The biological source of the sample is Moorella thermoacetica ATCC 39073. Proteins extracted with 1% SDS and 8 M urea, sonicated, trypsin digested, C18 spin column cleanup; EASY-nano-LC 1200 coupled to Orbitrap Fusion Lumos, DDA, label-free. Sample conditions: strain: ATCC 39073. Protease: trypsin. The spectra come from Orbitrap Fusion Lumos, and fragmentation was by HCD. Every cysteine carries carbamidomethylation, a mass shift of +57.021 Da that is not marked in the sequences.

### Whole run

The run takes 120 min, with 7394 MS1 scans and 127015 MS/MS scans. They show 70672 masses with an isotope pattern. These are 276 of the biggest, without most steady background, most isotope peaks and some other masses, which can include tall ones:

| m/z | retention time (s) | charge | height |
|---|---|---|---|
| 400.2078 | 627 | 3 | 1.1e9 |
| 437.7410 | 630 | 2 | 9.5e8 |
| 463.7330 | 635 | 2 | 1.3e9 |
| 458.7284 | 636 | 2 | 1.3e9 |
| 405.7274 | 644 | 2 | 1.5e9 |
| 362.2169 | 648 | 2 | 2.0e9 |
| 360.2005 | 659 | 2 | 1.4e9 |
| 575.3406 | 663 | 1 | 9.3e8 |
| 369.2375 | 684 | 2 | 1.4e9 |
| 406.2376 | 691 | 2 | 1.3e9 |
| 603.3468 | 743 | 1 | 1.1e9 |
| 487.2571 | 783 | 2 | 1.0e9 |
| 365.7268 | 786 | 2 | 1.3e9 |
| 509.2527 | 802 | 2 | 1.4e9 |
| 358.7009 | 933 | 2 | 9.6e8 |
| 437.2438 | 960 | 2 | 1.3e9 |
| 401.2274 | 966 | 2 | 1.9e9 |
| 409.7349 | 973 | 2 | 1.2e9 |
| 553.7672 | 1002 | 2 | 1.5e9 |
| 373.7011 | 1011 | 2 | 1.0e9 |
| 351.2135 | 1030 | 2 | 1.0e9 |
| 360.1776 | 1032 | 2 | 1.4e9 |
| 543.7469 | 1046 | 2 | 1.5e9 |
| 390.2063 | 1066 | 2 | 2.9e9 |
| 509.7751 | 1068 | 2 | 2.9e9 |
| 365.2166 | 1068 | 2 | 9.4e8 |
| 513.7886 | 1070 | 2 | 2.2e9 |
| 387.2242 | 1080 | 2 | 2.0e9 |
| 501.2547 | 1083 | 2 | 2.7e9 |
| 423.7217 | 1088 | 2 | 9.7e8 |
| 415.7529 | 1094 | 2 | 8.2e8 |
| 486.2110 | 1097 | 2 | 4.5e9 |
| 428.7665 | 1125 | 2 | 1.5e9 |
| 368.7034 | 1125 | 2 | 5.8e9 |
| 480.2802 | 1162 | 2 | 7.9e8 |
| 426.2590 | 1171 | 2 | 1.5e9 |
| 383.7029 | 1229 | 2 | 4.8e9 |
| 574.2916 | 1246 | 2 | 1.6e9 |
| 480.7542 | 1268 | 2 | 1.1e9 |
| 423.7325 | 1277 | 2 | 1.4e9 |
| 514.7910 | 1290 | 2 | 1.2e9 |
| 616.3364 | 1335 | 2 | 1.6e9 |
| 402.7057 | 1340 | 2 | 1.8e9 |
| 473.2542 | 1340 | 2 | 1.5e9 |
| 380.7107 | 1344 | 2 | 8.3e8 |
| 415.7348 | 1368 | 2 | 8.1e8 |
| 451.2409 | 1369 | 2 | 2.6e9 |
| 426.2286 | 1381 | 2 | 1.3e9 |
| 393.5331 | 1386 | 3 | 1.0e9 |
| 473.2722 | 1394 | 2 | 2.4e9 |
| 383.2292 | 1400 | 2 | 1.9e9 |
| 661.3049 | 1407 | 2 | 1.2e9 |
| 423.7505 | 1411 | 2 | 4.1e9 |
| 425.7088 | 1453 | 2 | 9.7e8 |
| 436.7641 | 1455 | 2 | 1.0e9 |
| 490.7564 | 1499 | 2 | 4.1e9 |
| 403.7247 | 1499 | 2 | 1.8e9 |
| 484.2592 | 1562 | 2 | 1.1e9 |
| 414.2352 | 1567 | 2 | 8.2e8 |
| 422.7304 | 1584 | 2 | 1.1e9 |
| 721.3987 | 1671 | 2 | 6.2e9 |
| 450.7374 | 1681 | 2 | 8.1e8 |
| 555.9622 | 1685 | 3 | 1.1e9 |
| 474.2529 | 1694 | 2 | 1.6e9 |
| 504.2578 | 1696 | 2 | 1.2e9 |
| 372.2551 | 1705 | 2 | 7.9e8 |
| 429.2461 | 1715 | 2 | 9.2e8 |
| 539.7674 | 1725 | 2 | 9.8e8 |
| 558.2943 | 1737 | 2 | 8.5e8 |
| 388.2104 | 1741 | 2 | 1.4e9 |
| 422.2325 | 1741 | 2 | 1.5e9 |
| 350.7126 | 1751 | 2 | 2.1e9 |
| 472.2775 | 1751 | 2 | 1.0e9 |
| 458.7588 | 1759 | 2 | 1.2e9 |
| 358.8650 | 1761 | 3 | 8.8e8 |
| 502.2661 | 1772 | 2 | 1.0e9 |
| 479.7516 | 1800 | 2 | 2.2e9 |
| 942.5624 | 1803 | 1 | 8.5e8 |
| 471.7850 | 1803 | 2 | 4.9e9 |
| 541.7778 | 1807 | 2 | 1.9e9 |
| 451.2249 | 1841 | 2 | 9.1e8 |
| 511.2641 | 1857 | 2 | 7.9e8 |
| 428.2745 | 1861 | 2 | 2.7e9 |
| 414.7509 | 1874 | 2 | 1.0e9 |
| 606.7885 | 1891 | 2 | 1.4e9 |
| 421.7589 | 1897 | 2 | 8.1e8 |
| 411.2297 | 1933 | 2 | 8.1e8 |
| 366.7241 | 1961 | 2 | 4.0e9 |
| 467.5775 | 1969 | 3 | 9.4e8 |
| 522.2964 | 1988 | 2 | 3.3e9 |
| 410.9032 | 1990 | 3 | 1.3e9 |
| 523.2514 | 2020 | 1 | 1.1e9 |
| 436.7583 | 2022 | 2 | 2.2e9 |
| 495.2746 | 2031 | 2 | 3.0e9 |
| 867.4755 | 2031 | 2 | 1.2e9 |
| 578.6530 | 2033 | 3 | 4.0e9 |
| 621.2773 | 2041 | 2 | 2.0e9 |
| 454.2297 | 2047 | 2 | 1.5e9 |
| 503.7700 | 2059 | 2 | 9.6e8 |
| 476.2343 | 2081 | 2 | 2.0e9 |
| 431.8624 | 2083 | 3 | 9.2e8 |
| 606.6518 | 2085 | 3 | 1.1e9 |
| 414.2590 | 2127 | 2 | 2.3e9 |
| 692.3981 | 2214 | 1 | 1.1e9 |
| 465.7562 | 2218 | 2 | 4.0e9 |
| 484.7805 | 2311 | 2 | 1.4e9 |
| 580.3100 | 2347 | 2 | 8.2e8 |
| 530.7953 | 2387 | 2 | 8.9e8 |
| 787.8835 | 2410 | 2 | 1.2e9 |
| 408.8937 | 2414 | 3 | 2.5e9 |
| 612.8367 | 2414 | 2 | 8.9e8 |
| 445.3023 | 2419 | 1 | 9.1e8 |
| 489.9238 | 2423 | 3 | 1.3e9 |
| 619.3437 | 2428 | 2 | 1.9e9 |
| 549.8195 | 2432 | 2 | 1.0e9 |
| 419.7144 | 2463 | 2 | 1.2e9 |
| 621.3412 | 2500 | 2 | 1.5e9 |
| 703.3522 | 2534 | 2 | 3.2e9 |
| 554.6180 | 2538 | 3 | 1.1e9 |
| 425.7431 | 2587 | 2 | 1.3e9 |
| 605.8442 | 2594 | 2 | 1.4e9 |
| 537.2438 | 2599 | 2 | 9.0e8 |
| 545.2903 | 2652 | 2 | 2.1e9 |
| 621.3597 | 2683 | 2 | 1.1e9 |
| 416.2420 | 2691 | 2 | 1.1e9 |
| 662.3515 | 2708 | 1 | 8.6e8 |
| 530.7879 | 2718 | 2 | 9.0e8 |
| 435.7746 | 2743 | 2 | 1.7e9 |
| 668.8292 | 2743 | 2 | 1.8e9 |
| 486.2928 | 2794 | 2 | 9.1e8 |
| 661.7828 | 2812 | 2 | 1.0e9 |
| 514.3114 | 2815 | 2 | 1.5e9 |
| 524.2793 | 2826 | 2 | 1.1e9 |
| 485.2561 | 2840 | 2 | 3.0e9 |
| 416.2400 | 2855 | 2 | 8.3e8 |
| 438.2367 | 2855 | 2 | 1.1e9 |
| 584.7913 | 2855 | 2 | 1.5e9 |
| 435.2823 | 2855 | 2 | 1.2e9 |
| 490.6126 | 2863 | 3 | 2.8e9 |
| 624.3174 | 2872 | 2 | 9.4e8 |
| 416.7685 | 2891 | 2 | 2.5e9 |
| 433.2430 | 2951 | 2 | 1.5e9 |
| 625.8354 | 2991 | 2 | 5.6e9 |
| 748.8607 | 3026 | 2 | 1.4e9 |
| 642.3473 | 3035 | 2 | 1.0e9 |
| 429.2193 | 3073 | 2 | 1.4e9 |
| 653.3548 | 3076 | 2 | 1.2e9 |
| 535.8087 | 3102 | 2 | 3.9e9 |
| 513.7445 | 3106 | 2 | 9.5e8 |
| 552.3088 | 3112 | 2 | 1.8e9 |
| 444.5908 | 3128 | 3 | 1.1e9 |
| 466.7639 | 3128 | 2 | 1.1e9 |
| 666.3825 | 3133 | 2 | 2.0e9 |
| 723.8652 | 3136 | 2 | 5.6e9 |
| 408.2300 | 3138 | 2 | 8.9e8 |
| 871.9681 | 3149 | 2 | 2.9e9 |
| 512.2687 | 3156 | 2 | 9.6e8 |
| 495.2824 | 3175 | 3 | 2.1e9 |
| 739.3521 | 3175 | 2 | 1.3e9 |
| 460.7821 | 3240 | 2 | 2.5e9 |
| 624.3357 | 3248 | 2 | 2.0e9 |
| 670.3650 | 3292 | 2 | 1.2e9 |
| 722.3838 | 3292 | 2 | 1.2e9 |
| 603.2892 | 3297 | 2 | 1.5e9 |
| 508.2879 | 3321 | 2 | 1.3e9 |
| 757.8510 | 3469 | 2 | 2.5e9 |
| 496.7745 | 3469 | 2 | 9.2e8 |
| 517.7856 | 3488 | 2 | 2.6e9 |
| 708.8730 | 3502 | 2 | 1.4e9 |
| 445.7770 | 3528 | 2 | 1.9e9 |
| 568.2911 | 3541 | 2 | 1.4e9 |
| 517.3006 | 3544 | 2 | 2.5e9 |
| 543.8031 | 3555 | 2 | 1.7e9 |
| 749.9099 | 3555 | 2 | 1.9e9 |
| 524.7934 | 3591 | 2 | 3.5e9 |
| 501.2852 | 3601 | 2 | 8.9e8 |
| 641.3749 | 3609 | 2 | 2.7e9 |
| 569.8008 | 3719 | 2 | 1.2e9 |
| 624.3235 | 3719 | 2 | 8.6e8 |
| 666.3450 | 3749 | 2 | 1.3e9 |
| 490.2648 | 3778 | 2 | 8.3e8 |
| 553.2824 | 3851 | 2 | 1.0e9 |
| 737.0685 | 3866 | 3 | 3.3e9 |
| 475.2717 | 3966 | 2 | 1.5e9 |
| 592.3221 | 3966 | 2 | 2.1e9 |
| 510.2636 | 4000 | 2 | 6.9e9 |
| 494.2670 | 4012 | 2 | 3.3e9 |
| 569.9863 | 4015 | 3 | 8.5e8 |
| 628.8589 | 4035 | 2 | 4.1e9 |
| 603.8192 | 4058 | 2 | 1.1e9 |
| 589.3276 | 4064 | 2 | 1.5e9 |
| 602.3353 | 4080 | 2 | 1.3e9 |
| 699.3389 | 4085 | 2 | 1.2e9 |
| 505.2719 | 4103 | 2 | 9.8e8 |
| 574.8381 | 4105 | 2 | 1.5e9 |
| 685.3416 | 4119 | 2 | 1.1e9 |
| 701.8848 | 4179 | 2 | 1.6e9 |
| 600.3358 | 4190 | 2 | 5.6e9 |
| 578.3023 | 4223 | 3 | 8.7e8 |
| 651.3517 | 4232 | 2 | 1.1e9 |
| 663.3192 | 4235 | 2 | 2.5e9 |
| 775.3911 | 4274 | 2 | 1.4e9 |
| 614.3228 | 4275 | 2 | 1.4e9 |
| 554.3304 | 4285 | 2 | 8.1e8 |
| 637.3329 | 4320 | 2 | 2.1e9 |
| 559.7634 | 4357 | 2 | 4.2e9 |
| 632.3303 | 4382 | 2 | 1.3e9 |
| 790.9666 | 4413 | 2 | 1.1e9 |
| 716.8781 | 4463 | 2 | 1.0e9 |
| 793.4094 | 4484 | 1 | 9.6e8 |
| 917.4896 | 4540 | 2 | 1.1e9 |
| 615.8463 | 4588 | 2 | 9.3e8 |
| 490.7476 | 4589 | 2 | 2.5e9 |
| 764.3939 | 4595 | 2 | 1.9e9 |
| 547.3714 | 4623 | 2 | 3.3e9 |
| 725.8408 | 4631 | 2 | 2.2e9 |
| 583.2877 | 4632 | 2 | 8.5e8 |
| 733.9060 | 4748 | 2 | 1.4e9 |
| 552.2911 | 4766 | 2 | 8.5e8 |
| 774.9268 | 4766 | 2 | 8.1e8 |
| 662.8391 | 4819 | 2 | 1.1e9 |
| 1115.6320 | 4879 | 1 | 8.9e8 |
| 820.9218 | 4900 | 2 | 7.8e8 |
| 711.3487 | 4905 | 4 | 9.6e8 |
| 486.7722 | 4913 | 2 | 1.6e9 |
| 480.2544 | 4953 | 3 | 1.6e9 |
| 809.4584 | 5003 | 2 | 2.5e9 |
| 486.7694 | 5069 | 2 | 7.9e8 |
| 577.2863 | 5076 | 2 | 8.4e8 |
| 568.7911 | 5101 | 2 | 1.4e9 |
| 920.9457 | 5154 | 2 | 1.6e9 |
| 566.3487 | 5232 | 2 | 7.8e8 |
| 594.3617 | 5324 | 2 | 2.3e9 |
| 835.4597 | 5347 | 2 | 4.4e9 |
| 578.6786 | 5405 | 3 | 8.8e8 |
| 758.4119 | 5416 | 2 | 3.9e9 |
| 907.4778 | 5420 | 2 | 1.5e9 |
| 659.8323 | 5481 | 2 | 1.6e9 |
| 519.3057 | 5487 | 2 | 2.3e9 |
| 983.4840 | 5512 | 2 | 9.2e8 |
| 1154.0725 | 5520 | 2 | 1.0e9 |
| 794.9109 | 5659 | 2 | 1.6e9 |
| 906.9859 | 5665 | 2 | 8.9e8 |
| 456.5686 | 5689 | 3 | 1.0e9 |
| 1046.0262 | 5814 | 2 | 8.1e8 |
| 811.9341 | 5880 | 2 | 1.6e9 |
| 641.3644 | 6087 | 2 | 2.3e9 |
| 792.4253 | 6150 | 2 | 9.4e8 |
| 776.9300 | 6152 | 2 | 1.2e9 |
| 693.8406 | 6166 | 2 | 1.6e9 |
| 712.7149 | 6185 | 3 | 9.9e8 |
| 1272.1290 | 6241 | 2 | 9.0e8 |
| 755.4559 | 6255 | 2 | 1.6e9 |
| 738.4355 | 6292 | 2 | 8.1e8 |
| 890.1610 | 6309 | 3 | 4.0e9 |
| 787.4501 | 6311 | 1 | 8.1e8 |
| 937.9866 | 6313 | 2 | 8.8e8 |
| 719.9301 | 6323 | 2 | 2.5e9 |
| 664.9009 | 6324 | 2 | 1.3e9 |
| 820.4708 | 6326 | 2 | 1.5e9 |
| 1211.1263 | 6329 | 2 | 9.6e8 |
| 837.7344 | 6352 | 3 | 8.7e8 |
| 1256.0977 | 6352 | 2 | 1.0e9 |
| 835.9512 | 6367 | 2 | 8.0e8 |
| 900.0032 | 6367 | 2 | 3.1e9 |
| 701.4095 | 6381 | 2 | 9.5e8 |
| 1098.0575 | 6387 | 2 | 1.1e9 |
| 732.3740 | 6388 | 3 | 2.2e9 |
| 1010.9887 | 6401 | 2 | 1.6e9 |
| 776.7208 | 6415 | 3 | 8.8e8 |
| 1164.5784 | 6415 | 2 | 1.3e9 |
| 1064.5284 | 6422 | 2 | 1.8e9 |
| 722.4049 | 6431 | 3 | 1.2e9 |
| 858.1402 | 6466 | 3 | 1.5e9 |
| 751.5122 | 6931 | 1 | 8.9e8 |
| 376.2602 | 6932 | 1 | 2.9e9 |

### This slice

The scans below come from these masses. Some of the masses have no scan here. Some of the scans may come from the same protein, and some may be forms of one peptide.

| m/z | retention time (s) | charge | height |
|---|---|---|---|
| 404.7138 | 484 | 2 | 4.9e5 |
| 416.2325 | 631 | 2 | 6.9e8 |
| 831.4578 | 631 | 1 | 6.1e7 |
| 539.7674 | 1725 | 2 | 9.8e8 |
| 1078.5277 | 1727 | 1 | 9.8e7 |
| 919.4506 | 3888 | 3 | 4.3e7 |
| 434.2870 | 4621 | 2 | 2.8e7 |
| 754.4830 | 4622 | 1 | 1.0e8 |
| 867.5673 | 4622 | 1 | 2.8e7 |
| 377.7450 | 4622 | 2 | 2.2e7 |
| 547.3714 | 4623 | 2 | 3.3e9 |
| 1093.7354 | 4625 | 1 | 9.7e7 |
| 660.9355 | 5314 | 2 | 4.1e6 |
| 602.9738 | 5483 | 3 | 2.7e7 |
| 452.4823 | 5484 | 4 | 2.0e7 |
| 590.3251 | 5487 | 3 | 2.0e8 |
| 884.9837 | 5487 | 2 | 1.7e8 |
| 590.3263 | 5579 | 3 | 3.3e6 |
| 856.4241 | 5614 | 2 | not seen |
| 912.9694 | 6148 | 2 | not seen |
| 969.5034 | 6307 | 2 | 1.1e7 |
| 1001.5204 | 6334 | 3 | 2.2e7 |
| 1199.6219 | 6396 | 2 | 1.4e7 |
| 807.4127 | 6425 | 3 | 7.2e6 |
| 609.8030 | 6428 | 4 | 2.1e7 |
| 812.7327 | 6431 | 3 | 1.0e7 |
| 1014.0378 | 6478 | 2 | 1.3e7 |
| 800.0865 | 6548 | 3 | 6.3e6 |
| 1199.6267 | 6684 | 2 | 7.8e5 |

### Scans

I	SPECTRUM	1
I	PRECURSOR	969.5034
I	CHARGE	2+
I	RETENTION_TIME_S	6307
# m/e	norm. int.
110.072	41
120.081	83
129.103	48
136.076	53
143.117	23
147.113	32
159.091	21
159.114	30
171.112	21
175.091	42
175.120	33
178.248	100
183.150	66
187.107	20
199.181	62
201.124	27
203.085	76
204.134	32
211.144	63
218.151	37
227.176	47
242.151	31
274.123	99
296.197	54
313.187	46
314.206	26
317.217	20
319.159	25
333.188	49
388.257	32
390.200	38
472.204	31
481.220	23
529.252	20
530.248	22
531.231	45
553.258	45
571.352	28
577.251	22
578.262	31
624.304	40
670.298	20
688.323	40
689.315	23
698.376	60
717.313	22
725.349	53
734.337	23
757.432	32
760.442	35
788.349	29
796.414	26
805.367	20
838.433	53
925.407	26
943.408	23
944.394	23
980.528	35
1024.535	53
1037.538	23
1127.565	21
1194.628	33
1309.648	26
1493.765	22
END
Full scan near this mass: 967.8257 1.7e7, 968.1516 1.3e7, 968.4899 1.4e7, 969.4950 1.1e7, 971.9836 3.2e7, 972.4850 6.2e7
Best match: LLSVDTDGLSVLTAYADGK [confident, 99%]
Marked peaks: a2 (199.18), b3-H2O (296.20), Imm-Y (136.08), y8 (838.43), y7 (725.35), y10 (1024.54), y1-H2O (129.10), b2 (227.18), y5 (553.26), y6 (624.30), y4 (390.20), y12 (1194.63), y1 (147.11), y2 (204.13), y13 (1309.65), b3 (314.21), y3 (319.16), y2-NH3 (187.11)

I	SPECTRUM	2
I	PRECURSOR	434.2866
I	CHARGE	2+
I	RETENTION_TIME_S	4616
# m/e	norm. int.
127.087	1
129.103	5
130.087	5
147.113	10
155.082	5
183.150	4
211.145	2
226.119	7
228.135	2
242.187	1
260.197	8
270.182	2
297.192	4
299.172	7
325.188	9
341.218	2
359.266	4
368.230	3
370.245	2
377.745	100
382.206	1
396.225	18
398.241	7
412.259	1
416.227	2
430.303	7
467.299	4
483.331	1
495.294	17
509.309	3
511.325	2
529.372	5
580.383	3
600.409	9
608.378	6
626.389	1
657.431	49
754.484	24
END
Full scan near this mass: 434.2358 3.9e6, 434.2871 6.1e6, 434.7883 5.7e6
Best match: IPGAVAVLK [confident, 99%]
Marked peaks: y8^2+ (377.75), y7 (657.43), y8 (754.48), int(PGAVA) (396.23), int(PGAVAV) (495.29), y1 (147.11), y6 (600.41), int(PGAV) (325.19), y2 (260.20), int(GAVA) (299.17), y4 (430.30), int(PGA) (226.12), b7 (608.38), y1-H2O (129.10), y5 (529.37), int(PG) (155.08), y1-NH3 (130.09), a2 (183.15), y3 (359.27), b6 (509.31), a7 (580.38), b2 (211.15), int(GAV) (228.14), int(AVAV) (341.22), int(VAV) (270.18), int(PG-CO) (127.09), y2-H2O (242.19)

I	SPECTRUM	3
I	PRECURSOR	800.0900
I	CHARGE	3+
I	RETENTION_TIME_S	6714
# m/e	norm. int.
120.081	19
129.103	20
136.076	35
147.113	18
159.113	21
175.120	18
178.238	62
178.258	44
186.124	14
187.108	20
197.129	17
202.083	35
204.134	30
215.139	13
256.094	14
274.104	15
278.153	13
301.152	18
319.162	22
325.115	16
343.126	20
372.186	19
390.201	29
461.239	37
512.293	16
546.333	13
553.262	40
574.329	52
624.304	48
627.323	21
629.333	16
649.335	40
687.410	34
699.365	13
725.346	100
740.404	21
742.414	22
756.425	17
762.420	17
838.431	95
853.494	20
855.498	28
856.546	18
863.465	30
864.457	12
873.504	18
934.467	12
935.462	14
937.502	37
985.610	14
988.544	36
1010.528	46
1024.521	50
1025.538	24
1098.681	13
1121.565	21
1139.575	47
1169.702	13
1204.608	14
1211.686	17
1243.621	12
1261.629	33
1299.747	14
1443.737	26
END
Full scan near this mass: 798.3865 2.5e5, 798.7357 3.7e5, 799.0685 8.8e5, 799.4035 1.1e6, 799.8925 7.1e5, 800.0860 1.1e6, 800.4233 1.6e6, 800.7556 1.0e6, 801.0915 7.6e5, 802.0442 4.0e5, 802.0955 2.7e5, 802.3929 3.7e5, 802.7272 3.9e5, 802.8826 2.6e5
Relative to scan 1, the neutral mass is about 460.26 Da heavier. The peaks in common include that scan's y2, y3, y4, y5, y6, y7, y8 and y10.
Best match: IPSYLLSVDTDGLSVLTAYADGK [probable, 90%]
Marked peaks: y7 (725.35), y8 (838.43), b5 (574.33), y10 (1024.52), y6 (624.30), y5 (553.26), y9 (937.50), b4 (461.24), b9 (988.54), Imm-Y (136.08), b6 (687.41), b12 (1261.63), y2 (204.13), y4 (390.20), b8-H2O (855.50), b14-H2O (1443.74), y3 (319.16), y2-NH3 (187.11), y1-H2O (129.10), y4-H2O (372.19), b8 (873.50), y1 (147.11), y3-H2O (301.15), b7-H2O (756.43), int(LT-H2O) (197.13), int(TDG) (274.10), b11 (1204.61), int(TDG-H2O) (256.09), y2-H2O (186.12), a5 (546.33), int(LT) (215.14), b12-H2O (1243.62)

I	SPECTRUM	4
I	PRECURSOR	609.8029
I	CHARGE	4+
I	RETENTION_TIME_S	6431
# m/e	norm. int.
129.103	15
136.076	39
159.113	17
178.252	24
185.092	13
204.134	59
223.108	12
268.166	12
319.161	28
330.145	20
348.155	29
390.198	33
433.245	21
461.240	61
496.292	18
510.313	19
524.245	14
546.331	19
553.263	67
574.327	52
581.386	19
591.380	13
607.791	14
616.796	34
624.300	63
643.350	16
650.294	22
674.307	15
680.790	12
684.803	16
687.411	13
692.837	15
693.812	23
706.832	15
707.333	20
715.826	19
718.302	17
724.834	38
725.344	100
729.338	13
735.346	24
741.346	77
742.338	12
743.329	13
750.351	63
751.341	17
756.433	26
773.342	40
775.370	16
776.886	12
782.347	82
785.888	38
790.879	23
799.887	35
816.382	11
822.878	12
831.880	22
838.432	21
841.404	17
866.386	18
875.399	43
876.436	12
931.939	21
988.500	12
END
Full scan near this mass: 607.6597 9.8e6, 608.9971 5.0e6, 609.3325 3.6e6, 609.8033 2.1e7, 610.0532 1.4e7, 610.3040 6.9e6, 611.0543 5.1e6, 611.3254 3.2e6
Compared with scan 3, this peptide measures about 37.93 Da heavier. Shared peaks include scan 3's b6, y2, y3, y4, y5, y6, y7 and y8.
Best match: IPSYLLSVDTDGLSVLTAYADGK and a calcium ion in place of two protons (+37.947 Da), position not fixed by the fragments [probable, 90%]
Marked peaks: y7 (725.34), y15^2+ (782.35), y5 (553.26), y6 (624.30), b4 (461.24), y2 (204.13), b5 (574.33), y17^2+ (875.40), y15-H2O^2+ (773.34), Imm-Y (136.08), y14^2+ (724.83), y4 (390.20), int(PSY) (348.16), y3 (319.16), b7-H2O (756.43), y16^2+ (831.88), y18^2+ (931.94), a4 (433.25), y8 (838.43), y7-H2O (707.33), int(PSY-H2O) (330.15), a5 (546.33), y14-H2O^2+ (715.83), y17-H2O^2+ (866.39), y1-H2O (129.10), y13^2+ (674.31), int(PS) (185.09), b6 (687.41), y16-H2O^2+ (822.88)

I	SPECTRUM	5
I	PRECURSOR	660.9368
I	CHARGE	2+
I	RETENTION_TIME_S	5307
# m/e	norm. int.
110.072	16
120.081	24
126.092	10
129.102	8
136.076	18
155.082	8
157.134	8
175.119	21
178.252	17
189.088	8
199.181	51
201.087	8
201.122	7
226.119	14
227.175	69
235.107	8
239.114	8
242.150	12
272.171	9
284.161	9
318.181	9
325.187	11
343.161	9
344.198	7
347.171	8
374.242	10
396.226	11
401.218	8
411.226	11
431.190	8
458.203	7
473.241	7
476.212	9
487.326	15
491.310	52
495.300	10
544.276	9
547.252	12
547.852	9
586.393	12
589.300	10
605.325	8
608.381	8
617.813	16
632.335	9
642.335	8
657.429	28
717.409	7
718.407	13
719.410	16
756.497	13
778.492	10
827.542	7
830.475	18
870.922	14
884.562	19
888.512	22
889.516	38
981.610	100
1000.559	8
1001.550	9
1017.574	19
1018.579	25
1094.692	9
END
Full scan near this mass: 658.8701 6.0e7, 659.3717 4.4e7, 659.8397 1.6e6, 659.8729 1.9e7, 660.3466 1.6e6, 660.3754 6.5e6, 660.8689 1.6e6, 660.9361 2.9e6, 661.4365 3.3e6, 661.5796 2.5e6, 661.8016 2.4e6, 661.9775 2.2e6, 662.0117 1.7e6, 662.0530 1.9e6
Best match: IIIPGAVAVLK(+42.01)GK [likely, 80%]; else IIIPGAVAVLKGK(+42.01) [unlikely, 5%]
Same sequence; the site is what is uncertain.
Marked peaks, assuming the first: y10 (981.61), b2 (227.18), y10^2+ (491.31), a2 (199.18), y6 (657.43), y9 (884.56), y4 (487.33), int(PGA) (226.12), y7 (756.50), int(AVA) (242.15), y5 (586.39), int(PGAV) (325.19), int(PGAVA) (396.23), Imm-K(ac)-NH3 (126.09), y3 (374.24), y11^2+ (547.85), y11 (1094.69), y1-H2O (129.10), y8 (827.54)

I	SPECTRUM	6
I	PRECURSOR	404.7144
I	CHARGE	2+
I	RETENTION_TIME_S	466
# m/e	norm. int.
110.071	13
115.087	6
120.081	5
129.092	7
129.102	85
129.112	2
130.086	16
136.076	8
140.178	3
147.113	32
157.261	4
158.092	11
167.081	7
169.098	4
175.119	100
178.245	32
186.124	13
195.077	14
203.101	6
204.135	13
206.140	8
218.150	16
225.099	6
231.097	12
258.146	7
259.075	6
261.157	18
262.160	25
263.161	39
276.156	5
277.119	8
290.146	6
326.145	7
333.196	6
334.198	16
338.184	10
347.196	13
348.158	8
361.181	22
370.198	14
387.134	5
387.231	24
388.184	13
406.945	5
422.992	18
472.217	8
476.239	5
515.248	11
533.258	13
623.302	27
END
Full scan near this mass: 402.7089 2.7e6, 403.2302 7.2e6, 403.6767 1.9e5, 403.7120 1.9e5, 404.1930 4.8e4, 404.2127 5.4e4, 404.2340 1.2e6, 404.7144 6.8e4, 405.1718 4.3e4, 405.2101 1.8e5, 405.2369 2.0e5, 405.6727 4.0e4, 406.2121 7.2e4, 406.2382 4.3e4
Best match: GKFEAEK [confident, 98%]
Marked peaks: y1-H2O (129.10), y1 (147.11), y5 (623.30), y1-NH3 (130.09), b2 (186.12), y3 (347.20), y2-H2O (258.15), b3 (333.20), y2 (276.16), Imm-F (120.08), y4 (476.24), b2-NH3 (169.10)

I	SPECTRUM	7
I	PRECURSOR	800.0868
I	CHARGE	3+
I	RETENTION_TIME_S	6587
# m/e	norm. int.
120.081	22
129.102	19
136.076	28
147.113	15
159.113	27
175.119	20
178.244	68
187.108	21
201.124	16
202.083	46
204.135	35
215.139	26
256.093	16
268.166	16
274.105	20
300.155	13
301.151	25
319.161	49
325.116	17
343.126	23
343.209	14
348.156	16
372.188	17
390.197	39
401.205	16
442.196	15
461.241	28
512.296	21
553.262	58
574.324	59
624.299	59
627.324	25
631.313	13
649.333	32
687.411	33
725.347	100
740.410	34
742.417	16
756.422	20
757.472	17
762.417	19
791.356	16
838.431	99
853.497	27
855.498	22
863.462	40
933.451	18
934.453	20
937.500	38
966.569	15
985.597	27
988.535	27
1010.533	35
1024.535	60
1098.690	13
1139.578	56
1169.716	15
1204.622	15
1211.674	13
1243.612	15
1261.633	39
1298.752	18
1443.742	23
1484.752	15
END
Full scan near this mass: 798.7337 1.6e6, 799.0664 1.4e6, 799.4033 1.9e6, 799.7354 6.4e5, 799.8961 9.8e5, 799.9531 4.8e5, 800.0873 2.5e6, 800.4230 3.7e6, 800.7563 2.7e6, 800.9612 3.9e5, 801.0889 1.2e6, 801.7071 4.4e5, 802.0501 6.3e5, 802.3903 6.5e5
The same precursor as scan 3, but 2 min earlier. Recurring here: scan 3's y3, y4, y5, y6, y7, y8, y9 and y10.
Best match: IPSYLLSVDTDGLSVLTAYADGK [confident, 98%]
Marked peaks: y7 (725.35), y8 (838.43), y10 (1024.54), y6 (624.30), b5 (574.32), y5 (553.26), y3 (319.16), b12 (1261.63), y4 (390.20), y9 (937.50), y2 (204.14), b6 (687.41), b4 (461.24), Imm-Y (136.08), b9 (988.54), int(LT) (215.14), y3-H2O (301.15), b14-H2O (1443.74), b8-H2O (855.50), y2-NH3 (187.11), int(TDG) (274.11), y1-H2O (129.10), y4-H2O (372.19), int(PSY) (348.16), int(TDG-H2O) (256.09), int(LS) (201.12), b12-H2O (1243.61), b11 (1204.62), y1 (147.11)

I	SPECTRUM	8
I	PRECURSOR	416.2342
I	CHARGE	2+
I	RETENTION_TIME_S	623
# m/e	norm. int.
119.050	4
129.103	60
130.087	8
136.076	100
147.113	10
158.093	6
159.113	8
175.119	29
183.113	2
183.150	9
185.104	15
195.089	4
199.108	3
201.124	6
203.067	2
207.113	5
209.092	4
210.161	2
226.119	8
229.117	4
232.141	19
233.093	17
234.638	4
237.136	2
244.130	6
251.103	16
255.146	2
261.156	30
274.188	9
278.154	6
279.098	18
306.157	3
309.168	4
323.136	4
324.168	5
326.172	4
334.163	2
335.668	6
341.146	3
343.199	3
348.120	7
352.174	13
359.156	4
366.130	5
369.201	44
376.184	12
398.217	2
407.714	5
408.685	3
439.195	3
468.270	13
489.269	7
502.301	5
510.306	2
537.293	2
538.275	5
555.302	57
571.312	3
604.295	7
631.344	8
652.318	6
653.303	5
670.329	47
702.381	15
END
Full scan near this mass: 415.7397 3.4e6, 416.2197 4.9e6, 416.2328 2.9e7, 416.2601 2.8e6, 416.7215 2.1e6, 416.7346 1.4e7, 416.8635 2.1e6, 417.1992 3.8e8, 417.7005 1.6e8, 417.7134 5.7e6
Best match: KVDLDNK [probable, 90%]
Marked peaks: y1-H2O (129.10), y2 (261.16), y3 (376.18), y1 (147.11), y1-NH3 (130.09), y4 (489.27), y5 (604.30), y2-NH3 (244.13), y3-NH3 (359.16), b3-NH3 (326.17), b3 (343.20), b5 (571.31), b2-H2O (210.16)
Probably mixed in: YDSVHGR (2+), giving y1 (175.12), y2 (232.14), b2 (279.10), b3 (366.13), y3 (369.20), y4 (468.27), y5 (555.30), y6 (670.33)

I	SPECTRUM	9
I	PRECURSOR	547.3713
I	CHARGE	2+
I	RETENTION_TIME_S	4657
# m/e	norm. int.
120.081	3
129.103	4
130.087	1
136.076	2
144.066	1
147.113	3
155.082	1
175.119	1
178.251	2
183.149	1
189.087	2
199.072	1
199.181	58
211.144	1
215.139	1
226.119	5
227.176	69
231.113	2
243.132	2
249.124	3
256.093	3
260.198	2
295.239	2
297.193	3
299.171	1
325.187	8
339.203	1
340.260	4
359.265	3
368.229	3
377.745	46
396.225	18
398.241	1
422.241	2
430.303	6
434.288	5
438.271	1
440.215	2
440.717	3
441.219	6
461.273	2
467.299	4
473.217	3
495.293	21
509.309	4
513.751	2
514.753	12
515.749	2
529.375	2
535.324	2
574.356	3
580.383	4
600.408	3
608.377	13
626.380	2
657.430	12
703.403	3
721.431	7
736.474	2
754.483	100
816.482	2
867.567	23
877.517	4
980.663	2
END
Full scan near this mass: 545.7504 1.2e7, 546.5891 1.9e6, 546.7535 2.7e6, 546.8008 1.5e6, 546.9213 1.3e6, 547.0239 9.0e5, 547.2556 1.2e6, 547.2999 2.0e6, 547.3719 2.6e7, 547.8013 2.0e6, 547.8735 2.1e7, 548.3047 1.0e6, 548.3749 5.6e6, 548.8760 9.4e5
Relative to scan 2, this peptide measures about 226.17 Da heavier. The two peak together, so the shorter may have broken off the longer in the ion source. Shared peaks include that scan's y2, y3, y4, y5, y6, y7, y8 and y8^2+.
Best match: IIIPGAVAVLK [confident, 99%]
Marked peaks: y8 (754.48), b2 (227.18), a2 (199.18), y8^2+ (377.75), y9 (867.57), int(PGAVAV) (495.29), int(PGAVA) (396.23), y7 (657.43), int(PGAV) (325.19), y4 (430.30), y9^2+ (434.29), int(PGA) (226.12), y1-H2O (129.10), b3 (340.26), y1 (147.11), y3 (359.27), y6 (600.41), y5 (529.38), y2 (260.20), y1-NH3 (130.09), int(PG) (155.08), int(GAVA) (299.17), int(IP-CO) (183.15), int(IP) (211.14), int(IPGA) (339.20)
Probably mixed in: EFLEILNSK (2+), giving y4 (461.27), y5 (574.36), y6 (703.40), y7 (816.48)

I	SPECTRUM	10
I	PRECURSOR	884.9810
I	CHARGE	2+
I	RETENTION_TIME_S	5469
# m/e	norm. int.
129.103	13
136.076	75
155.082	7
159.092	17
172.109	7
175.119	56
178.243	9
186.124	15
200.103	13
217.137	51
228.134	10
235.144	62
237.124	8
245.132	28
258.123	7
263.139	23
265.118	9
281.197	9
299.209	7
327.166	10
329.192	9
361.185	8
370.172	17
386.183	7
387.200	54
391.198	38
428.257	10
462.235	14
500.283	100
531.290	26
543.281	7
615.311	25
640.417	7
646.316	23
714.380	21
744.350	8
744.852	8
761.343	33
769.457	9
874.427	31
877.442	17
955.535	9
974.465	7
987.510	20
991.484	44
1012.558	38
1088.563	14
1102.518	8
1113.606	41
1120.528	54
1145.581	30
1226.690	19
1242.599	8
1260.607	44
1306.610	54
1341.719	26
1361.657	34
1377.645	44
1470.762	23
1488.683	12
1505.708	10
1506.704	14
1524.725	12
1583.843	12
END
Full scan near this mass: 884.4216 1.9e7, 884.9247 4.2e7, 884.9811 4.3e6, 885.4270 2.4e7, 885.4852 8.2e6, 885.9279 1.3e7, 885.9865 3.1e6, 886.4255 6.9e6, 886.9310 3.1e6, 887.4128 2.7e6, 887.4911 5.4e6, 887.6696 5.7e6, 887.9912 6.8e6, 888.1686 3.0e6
Best match: GKLEDLTGWEVIVGPR [confident, 99%]
Marked peaks: y1 (175.12), y10 (1113.61), y9 (1012.56), b12 (1341.72), y13 (1470.76), y11 (1226.69), Imm-W (159.09), b2 (186.12), y14 (1583.84), y3 (329.19), b3-H2O (281.20), y8 (955.54), y7 (769.46), b5 (543.28), b3 (299.21), y6 (640.42)
Probably mixed in: YVQAWENYVDLPDR (2+), giving b2 (263.14), y3 (387.20), b3 (391.20), b4 (462.24), y4 (500.28), y5 (615.31), y6 (714.38), y7 (877.44), y8 (991.48), y9 (1120.53), y10 (1306.61), y11 (1377.65), y12 (1505.71)

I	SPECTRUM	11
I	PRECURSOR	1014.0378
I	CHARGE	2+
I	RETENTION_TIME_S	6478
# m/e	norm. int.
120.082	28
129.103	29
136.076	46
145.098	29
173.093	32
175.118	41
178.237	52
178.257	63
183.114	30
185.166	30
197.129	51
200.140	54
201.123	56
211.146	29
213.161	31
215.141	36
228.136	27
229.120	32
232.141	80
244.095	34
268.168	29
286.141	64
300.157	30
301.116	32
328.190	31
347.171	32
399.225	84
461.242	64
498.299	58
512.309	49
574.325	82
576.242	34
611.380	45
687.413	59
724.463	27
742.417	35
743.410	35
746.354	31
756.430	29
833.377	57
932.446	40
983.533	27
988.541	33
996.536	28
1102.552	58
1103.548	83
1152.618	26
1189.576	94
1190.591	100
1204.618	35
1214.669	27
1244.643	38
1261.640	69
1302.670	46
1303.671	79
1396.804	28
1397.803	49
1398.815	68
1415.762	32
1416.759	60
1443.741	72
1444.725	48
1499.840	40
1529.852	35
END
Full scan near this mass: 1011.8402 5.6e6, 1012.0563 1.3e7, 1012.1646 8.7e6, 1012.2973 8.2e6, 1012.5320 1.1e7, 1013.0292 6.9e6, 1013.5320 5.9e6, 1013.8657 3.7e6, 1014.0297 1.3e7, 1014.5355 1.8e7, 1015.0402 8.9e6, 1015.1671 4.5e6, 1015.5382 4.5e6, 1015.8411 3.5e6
Against scan 7, this peptide measures about 371.18 Da lighter. The peaks in common include scan 7's b4, b5, b6, b9, b11 and b12.
Best match: IPSYLLSVDTDGLSVLTAY [likely, 80%]
Marked peaks: b5 (574.33), b14-H2O (1443.74), b12 (1261.64), b4 (461.24), b6 (687.41), Imm-Y (136.08), b11 (1204.62), b9 (988.54), b2 (211.15), b7-H2O (756.43)

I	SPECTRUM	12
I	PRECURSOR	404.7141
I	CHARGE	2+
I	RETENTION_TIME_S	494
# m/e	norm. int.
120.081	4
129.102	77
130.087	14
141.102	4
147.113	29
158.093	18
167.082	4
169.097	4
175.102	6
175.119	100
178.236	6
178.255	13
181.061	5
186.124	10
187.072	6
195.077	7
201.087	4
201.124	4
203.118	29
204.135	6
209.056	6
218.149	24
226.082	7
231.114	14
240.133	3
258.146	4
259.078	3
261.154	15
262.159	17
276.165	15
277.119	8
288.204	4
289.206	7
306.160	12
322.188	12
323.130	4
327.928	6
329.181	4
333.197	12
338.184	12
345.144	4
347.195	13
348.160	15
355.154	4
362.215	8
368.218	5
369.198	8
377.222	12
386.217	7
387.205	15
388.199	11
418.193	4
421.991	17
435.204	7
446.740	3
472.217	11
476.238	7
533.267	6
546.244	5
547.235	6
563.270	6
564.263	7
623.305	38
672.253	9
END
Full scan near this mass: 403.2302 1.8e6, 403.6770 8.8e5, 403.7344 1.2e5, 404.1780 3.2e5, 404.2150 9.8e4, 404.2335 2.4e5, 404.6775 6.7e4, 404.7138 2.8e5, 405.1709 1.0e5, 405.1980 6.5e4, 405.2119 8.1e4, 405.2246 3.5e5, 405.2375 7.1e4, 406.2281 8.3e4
Same precursor as scan 6 and at about the same time. Recurring here: scan 6's b2, b3, y1, y3, y4 and y5.
Best match: GKFEAEK [probable, 95%]
Marked peaks: y1-H2O (129.10), y5 (623.31), y1 (147.11), y1-NH3 (130.09), y3 (347.20), b3 (333.20), b2 (186.12), y4 (476.24), b5 (533.27), b2-NH3 (169.10), y3-H2O (329.18), Imm-F (120.08), y2-H2O (258.15)

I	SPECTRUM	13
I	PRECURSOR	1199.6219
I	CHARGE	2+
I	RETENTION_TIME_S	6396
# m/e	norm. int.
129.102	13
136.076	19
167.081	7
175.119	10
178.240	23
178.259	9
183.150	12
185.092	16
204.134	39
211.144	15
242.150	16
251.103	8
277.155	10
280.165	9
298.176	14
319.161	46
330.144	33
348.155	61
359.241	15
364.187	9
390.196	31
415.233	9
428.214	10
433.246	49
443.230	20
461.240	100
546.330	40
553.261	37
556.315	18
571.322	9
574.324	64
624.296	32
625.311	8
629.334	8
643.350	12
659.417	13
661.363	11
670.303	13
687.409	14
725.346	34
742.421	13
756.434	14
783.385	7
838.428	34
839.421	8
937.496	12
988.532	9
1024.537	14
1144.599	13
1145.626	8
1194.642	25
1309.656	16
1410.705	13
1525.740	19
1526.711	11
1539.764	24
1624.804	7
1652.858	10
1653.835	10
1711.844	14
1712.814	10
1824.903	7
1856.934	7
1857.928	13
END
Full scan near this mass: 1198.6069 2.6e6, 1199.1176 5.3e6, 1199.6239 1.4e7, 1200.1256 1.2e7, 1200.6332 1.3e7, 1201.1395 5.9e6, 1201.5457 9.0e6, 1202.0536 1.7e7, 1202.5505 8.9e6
The same neutral mass as scan 7, in a different charge state, but 3 min earlier. The peaks in common include that scan's y3, y4, y5, y6, y7, y8, y9 and y10.
Best match: IPSYLLSVDTDGLSVLTAYADGK [confident, 99%]
Marked peaks: b4 (461.24), b5 (574.32), int(PSY) (348.16), a4 (433.25), y3 (319.16), a5 (546.33), y2 (204.13), y5 (553.26), y7 (725.35), y8 (838.43), int(PSY-H2O) (330.14), y6 (624.30), y4 (390.20), y12 (1194.64), b4-H2O (443.23), y15 (1525.74), Imm-Y (136.08), b5-H2O (556.32), y13 (1309.66), int(PS) (185.09), b2 (211.14), y17 (1711.84), b6 (687.41), b3 (298.18), b7-H2O (756.43), y10 (1024.54), y14 (1410.71), a6 (659.42), y1-H2O (129.10), a2 (183.15), y9 (937.50), int(YL) (277.16), int(SYL) (364.19), b3-H2O (280.17), b9 (988.53), int(SY) (251.10), y16 (1624.80), y18 (1824.90), int(PS-H2O) (167.08)

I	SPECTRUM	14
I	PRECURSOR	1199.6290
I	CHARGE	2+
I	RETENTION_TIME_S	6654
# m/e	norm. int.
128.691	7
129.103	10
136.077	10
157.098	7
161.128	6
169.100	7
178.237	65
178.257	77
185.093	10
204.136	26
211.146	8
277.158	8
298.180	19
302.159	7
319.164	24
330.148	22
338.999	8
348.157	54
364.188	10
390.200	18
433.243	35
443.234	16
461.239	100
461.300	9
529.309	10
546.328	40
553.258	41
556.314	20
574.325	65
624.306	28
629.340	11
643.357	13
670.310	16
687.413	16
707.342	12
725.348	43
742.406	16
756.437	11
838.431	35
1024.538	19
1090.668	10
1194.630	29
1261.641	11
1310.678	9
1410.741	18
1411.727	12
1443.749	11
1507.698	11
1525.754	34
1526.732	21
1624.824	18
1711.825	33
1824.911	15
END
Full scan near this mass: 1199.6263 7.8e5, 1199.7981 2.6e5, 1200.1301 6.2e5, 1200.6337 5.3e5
Same neutral mass as scan 3, at another charge. Shared peaks include that scan's y2, y3, y4, y5, y6, y7, y8 and y10.
Best match: IPSYLLSVDTDGLSVLTAYADGK [confident, 99%]
Marked peaks: b4 (461.24), b5 (574.33), int(PSY) (348.16), y7 (725.35), y5 (553.26), a5 (546.33), y8 (838.43), y15 (1525.75), y17 (1711.83), y12 (1194.63), y6 (624.31), y2 (204.14), y3 (319.16), int(PSY-H2O) (330.15), b5-H2O (556.31), b3 (298.18), y10 (1024.54), y4 (390.20), y14 (1410.74), y16 (1624.82), b4-H2O (443.23), b6 (687.41), y18 (1824.91), y7-H2O (707.34), y15-H2O (1507.70), b7-H2O (756.44), b14-H2O (1443.75), b12 (1261.64), Imm-Y (136.08), int(PS) (185.09), int(SYL) (364.19), y1-H2O (129.10), int(YL) (277.16), b2 (211.15), int(PS-CO) (157.10)

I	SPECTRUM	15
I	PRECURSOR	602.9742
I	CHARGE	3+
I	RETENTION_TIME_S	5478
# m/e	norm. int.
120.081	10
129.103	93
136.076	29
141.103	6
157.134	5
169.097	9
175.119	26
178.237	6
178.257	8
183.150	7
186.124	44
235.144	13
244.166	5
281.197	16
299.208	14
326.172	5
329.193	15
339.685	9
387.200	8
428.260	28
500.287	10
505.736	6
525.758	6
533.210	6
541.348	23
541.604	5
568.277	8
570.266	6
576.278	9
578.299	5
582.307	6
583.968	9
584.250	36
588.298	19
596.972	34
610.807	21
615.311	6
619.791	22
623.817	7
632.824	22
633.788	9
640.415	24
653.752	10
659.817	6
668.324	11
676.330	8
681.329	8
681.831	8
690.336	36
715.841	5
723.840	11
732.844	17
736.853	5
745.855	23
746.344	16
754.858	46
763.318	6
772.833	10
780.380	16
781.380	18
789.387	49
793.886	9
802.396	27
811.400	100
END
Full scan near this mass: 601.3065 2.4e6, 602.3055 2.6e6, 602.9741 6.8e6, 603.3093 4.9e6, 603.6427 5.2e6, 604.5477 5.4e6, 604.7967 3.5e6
Compared with scan 10, the neutral mass is about 37.95 Da heavier. Shared peaks include scan 10's b2, b3, y1, y3 and y6.
Best match: GKLEDLTGWEVIVGPR and a calcium ion in place of two protons (+37.947 Da), position not fixed by the fragments [probable, 90%]
Marked peaks: y14^2+ (811.40), y7-H2O (789.39), y13^2+ (754.86), b2 (186.12), b12^2+ (690.34), b10^2+ (584.25), precursor-H2O^3+ (596.97), y4 (428.26), y14-H2O^2+ (802.40), y1 (175.12), y6 (640.42), y13-H2O^2+ (745.86), y5 (541.35), y11^2+ (632.82), b3-H2O (281.20), y13-NH3^2+ (746.34), y3 (329.19), b3 (299.21), y10^2+ (576.28), b11^2+ (633.79), y15^3+ (583.97), b2-NH3 (169.10), b12-H2O^2+ isotope (681.83), b12-H2O^2+ (681.33), y11-H2O^2+ (623.82), y9^2+ (525.76), b3-H2O^2+ (141.10)

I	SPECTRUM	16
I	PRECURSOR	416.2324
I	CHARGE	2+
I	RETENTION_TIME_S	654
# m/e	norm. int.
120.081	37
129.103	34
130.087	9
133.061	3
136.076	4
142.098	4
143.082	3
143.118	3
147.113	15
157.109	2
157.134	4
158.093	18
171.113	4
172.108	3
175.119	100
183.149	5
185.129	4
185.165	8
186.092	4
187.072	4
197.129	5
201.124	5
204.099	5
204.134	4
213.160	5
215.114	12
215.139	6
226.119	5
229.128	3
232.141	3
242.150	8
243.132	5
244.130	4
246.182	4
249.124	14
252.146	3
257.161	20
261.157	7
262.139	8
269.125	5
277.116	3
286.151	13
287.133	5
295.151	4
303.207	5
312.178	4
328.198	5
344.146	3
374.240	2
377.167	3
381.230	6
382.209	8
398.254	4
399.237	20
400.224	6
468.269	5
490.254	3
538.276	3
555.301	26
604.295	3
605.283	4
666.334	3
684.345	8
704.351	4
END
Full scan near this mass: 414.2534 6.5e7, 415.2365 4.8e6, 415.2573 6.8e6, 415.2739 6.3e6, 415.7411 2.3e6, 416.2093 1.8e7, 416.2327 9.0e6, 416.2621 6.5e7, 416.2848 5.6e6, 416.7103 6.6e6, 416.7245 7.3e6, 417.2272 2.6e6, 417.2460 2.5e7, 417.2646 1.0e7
The same precursor as scan 8. The peaks in common include scan 8's y1, y2 and y5.
Best match: KVDLDNK [probable, 90%]
Marked peaks: y1-H2O (129.10), y1 (147.11), y1-NH3 (130.09), y2 (261.16), y2-NH3 (244.13), y5 (604.30)

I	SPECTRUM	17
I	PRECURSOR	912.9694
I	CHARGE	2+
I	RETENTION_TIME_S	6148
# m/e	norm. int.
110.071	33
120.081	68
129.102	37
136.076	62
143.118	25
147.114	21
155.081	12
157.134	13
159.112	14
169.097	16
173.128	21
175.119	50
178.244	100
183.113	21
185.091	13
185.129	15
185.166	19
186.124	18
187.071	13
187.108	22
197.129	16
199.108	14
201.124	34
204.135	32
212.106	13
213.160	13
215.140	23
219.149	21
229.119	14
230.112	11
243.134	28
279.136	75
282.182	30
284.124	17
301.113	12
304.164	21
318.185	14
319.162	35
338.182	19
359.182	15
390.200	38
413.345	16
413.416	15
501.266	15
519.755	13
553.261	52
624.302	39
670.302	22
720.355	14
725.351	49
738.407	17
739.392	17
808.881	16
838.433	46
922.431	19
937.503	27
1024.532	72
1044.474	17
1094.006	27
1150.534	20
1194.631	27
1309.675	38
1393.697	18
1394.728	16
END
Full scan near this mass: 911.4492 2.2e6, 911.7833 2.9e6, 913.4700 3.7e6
Relative to scan 1, the neutral mass is about 113.07 Da lighter. Shared peaks include that scan's y4, y5, y6, y7, y8, y10, y12 and y13.
Best match: LSVDTDGLSVLTAYADGK [confident, 99%]
Marked peaks: y10 (1024.53), Imm-Y (136.08), y5 (553.26), y7 (725.35), y8 (838.43), y6 (624.30), y4 (390.20), y13 (1309.68), y1-H2O (129.10), y3 (319.16), b2 (201.12), y2 (204.14), b3-H2O (282.18), y9 (937.50), y12 (1194.63), int(LT) (215.14), b7-H2O (670.30), y2-NH3 (187.11), a2 (173.13), y1 (147.11), b2-H2O (183.11), int(VL-CO) (185.17), y14-NH3 (1393.70), y2-H2O (186.12), int(LT-H2O) (197.13), int(VL) (213.16), int(AD) (187.07)

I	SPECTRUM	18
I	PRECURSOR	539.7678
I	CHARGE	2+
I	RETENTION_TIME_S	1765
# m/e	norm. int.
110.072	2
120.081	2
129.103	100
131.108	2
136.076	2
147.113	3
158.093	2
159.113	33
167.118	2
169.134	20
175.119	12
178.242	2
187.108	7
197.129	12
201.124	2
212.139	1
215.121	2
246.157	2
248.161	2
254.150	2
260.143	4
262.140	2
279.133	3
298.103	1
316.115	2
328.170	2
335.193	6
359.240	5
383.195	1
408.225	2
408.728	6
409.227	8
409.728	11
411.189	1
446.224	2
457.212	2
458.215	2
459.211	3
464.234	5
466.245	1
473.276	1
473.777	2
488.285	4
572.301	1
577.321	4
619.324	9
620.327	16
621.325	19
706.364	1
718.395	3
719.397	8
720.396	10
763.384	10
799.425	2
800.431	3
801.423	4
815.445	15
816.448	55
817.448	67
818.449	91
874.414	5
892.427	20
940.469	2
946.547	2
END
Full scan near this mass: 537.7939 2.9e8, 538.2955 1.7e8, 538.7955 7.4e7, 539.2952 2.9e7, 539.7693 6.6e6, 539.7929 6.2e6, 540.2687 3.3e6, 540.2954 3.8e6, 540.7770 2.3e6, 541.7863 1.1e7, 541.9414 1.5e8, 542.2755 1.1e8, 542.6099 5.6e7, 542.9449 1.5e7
Best match: SVEGEIESTK [confident, 99%]
Marked peaks: y1-H2O (129.10), a2 (159.11), y8 (892.43), y7 (763.38), b2 (187.11), y3 (335.19), y8-H2O (874.41), y4 (464.23), y5 (577.32), y1 (147.11), y4-H2O (446.22), y2 (248.16), y6 (706.36)

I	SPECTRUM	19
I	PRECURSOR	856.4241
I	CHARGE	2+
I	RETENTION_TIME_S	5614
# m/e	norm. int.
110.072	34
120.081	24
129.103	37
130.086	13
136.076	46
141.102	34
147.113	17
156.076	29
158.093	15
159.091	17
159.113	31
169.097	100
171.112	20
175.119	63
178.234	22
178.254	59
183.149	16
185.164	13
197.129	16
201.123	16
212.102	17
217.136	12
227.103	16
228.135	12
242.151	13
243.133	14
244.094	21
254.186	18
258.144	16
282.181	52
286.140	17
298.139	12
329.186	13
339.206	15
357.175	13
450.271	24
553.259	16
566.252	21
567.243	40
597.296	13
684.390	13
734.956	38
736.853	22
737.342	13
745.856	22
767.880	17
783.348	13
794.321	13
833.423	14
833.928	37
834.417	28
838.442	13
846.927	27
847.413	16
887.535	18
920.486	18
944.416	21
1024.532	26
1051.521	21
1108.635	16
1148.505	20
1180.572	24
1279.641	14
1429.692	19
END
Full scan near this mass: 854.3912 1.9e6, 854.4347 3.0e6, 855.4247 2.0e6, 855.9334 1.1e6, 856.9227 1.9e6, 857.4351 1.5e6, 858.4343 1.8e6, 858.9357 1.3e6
Best match: SVDTDGLSVLTAYADGK [possible, 40%]; else FGVEVEMSTPTVPYR [unlikely, 25%]
The evidence is split between these peptides.
Marked peaks, assuming the first: b2-H2O (169.10), Imm-Y (136.08), y1-H2O (129.10), a2 (159.11), y10 (1024.53), y9-NH3 (920.49), y1 (147.11), precursor-H2O^2+ (847.41), y5 (553.26), y8 (838.44), y1-NH3 (130.09)

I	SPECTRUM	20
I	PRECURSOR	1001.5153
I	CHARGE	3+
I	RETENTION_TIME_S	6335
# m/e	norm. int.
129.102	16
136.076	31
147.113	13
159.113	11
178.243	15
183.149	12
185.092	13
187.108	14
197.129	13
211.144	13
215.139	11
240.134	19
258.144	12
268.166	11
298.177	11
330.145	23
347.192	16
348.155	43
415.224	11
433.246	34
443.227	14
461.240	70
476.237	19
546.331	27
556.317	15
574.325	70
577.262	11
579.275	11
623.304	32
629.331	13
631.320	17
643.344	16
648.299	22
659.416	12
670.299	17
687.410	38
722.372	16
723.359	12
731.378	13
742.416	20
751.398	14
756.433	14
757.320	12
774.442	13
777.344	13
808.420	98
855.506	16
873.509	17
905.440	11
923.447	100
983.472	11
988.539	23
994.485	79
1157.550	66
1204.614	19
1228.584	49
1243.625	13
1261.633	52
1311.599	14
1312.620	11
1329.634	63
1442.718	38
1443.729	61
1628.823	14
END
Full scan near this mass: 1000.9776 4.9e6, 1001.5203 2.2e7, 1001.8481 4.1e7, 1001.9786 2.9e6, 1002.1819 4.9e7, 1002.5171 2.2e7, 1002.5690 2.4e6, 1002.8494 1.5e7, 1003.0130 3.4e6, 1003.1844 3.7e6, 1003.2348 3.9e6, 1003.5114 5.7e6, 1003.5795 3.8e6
Against scan 3, the neutral mass is about 604.28 Da heavier. The peaks in common include scan 3's b4, b5, b6, b8, b9, b11, b12 and y1. Shifted by that mass: scan 3's y2 to 808.42 (y7 here), y3 to 923.45 (y8 here), y4 to 994.49 (y9 here), y5 to 1157.55 (y10 here), y6 to 1228.58 (y11 here).
Best match: IPSYLLSVDTDGLSVLTAYADGKFEAEK [possible, 50%]; else PISYLLSVDTDGLSVLTAYADGKFEAEK [possible, 45%]
The peaks leave doubt about the order of one residue pair.
Marked peaks, assuming the first: y8 (923.45), y7 (808.42), y9 (994.49), b4 (461.24), b5 (574.33), y10 (1157.55), y12 (1329.63), b14-H2O (1443.73), b12 (1261.63), y11 (1228.58), int(PSY) (348.16), y13 (1442.72), b6 (687.41), a4 (433.25), y5 (623.30), Imm-Y (136.08), a5 (546.33), int(PSY-H2O) (330.15), b9 (988.54), b11 (1204.61), y4 (476.24), b8 (873.51), b8-H2O (855.51), y1-H2O (129.10), y3 (347.19), b5-H2O (556.32), y6 (751.40), b4-H2O (443.23), y15 (1628.82), int(SV) (187.11), b7-H2O (756.43), b7 (774.44), int(PS) (185.09), y1 (147.11), b2 (211.14), b12-H2O (1243.63), int(LT-H2O) (197.13), y2-H2O (258.14), a2 (183.15), a6 (659.42), b3 (298.18), int(LT) (215.14), y10^2+ (579.28), int(SV-CO) (159.11), y8-H2O (905.44)

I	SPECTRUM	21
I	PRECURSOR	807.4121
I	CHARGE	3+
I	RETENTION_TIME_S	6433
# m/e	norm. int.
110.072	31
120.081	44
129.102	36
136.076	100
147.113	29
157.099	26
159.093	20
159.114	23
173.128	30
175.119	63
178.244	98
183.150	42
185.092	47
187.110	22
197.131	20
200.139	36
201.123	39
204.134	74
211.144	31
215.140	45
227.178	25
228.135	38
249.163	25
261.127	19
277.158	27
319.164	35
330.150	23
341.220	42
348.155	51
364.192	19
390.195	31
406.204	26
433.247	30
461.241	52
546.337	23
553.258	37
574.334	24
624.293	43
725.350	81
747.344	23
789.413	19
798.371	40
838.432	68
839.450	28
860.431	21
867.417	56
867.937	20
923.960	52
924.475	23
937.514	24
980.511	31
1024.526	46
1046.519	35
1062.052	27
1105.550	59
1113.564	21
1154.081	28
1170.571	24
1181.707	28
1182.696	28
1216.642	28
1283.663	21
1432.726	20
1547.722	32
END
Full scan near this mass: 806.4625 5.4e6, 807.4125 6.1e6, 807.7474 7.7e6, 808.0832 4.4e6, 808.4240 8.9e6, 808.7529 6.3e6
Compared with scan 3, this peptide measures about 21.97 Da heavier. The peaks in common include scan 3's y3, y4, y5, y6, y7, y8, y9 and y10.
Best match: IPSYLLSVDTDGLSVLTAYADGK plus a sodium ion in place of a proton (+21.982 Da), site not determined [probable, 90%]
Marked peaks: Imm-Y (136.08), y7 (725.35), y2 (204.13), y8 (838.43), y21^2+ (1105.55), y17^2+ (867.42), y18^2+ (923.96), b4 (461.24), int(PSY) (348.16), int(PS) (185.09), y10 (1024.53), int(LT) (215.14), y6 (624.29), a2 (183.15), int(LS) (201.12), y5 (553.26), y1-H2O (129.10), y3 (319.16), y15 (1547.72), b2 (211.14), y4 (390.20), y19^2+ (980.51), int(LS-CO) (173.13), a4 (433.25), y1 (147.11), y22^2+ (1154.08), int(YL) (277.16), int(PS-CO) (157.10), int(LL) (227.18), int(YL-CO) (249.16), y9 (937.51), b5 (574.33), y2-NH3 (187.11), int(LT-H2O) (197.13)

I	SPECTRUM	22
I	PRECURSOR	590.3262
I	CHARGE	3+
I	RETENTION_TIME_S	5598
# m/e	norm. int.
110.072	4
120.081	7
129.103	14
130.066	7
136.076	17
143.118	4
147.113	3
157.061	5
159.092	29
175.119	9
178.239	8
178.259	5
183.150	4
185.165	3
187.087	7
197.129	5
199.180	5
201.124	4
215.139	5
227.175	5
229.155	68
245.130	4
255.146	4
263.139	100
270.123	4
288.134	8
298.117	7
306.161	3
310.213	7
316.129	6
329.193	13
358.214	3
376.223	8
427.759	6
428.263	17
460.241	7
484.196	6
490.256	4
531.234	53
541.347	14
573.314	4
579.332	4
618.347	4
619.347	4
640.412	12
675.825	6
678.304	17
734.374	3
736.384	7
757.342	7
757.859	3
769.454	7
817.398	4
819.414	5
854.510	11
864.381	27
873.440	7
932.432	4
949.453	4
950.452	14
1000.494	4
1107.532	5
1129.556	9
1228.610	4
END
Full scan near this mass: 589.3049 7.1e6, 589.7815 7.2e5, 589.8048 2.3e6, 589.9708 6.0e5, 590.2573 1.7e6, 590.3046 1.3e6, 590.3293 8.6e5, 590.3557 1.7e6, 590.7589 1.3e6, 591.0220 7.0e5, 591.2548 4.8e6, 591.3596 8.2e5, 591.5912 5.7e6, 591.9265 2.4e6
Same neutral mass as scan 10, at another charge, but 2 min later. The peaks in common include that scan's y1, y3, y6 and y7.
Best match: GKLEDLTGWEVIVGPR [probable, 90%]
Marked peaks: b5-H2O^2+ (263.14), Imm-W (159.09), y4 (428.26), y5 (541.35), y3 (329.19), y6 (640.41), y1 (175.12), b10 (1129.56), y7-H2O^2+ (376.22), y7 (769.45), b11 (1228.61), y2-NH3 (255.15), b9 (1000.49)

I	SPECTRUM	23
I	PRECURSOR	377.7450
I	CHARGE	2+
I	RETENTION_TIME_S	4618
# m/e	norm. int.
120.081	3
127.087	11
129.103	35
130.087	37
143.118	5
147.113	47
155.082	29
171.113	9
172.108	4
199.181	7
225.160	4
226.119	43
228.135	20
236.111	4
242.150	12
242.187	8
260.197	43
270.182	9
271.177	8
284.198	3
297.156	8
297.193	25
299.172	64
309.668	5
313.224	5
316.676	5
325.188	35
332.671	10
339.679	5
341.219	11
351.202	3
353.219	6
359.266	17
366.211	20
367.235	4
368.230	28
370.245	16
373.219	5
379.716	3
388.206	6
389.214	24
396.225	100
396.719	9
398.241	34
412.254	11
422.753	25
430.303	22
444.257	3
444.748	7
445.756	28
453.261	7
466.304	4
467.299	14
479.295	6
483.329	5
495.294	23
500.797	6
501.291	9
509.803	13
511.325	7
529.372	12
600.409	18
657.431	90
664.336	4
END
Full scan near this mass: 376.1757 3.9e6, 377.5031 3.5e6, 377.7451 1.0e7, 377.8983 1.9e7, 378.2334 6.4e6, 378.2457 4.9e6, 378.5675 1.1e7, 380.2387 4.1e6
Compared with scan 2, the neutral mass is about 113.08 Da lighter. The two peak together, so the shorter may have broken off the longer in the ion source. The peaks in common include scan 2's y1, y2, y3, y4, y5, y6 and y7. Shifted by that mass: scan 2's b6 to 396.23 (b5 here), b7 to 495.29 (b6 here).
Best match: PGAVAVLK [confident, 99%]
Marked peaks: b5 (396.23), y7 (657.43), int(GAVA) (299.17), y1 (147.11), y2 (260.20), b3 (226.12), y1-NH3 (130.09), b4 (325.19), y1-H2O (129.10), b2 (155.08), a5 (368.23), a4 (297.19), b6 (495.29), y4 (430.30), int(GAV) (228.14), y6 (600.41), y3 (359.27), a6 (467.30), int(AVA) (242.15), y5 (529.37), a2 (127.09), int(AVAV) (341.22), int(VAV) (270.18), int(AV) (171.11), y2-H2O (242.19), int(AV-CO) (143.12), int(AVL) (284.20)

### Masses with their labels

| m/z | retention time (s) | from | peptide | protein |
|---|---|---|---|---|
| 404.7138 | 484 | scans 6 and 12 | GKFEAEK | acsC |
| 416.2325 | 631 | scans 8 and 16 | KVDLDNK | acsC |
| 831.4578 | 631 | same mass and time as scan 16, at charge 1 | KVDLDNK | acsC |
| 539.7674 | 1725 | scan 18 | SVEGEIESTK | acsC |
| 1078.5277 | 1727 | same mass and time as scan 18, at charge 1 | SVEGEIESTK | acsC |
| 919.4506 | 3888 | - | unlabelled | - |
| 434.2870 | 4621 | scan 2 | IPGAVAVLK | acsC |
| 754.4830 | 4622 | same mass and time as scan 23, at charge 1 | PGAVAVLK | acsC |
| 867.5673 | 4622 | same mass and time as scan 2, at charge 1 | IPGAVAVLK | acsC |
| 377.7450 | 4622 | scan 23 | PGAVAVLK | acsC |
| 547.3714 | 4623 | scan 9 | IIIPGAVAVLK | acsC |
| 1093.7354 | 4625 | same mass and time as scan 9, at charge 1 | IIIPGAVAVLK | acsC |
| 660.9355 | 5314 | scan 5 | IIIPGAVAVLK(+42.01)GK (site uncertain) | acsC |
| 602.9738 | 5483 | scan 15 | GKLEDLTGWEVIVGPR with a calcium ion in place of two protons (+37.947 Da); the site is not settled | acsC |
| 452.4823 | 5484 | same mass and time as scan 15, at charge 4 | GKLEDLTGWEVIVGPR with a calcium ion in place of two protons (+37.947 Da); the site is not settled | acsC |
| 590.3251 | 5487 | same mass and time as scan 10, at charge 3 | GKLEDLTGWEVIVGPR | acsC |
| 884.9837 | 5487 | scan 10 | GKLEDLTGWEVIVGPR | acsC |
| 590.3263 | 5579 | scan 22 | GKLEDLTGWEVIVGPR | acsC |
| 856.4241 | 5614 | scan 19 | SVDTDGLSVLTAYADGK (only a guess) | acsC, if the peptide is right |
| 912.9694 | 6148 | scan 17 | LSVDTDGLSVLTAYADGK | acsC |
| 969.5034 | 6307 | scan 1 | LLSVDTDGLSVLTAYADGK | acsC |
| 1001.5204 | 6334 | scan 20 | IPSYLLSVDTDGLSVLTAYADGKFEAEK (uncertain) | acsC, if the peptide is right |
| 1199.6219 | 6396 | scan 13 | IPSYLLSVDTDGLSVLTAYADGK | acsC |
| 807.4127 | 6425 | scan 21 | IPSYLLSVDTDGLSVLTAYADGK + a sodium ion in place of a proton (+21.982 Da) (site open) | acsC |
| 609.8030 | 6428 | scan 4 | IPSYLLSVDTDGLSVLTAYADGK with a calcium ion in place of two protons (+37.947 Da) (unlocalised) | acsC |
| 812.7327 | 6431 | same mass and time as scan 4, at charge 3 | IPSYLLSVDTDGLSVLTAYADGK plus a calcium ion in place of two protons (+37.947 Da), site not determined | acsC |
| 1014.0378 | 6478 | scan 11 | IPSYLLSVDTDGLSVLTAY (uncertain) | acsC, if the peptide is right |
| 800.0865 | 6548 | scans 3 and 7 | IPSYLLSVDTDGLSVLTAYADGK | acsC |
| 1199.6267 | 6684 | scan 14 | IPSYLLSVDTDGLSVLTAYADGK | acsC |

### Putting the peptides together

- Scans 1, 2, 3, 4, 5, 6, 7, 8, 9, 10, 12, 13, 14, 15, 16, 17, 18, 21, 22 and 23: 11 peptides of Corrinoid/iron-sulfur protein large subunit (acsC, Q07340). These scans cover residues 349-386, 393-399 and 405-431 of its 446 residues. Scans 11, 19 and 20 may belong here too.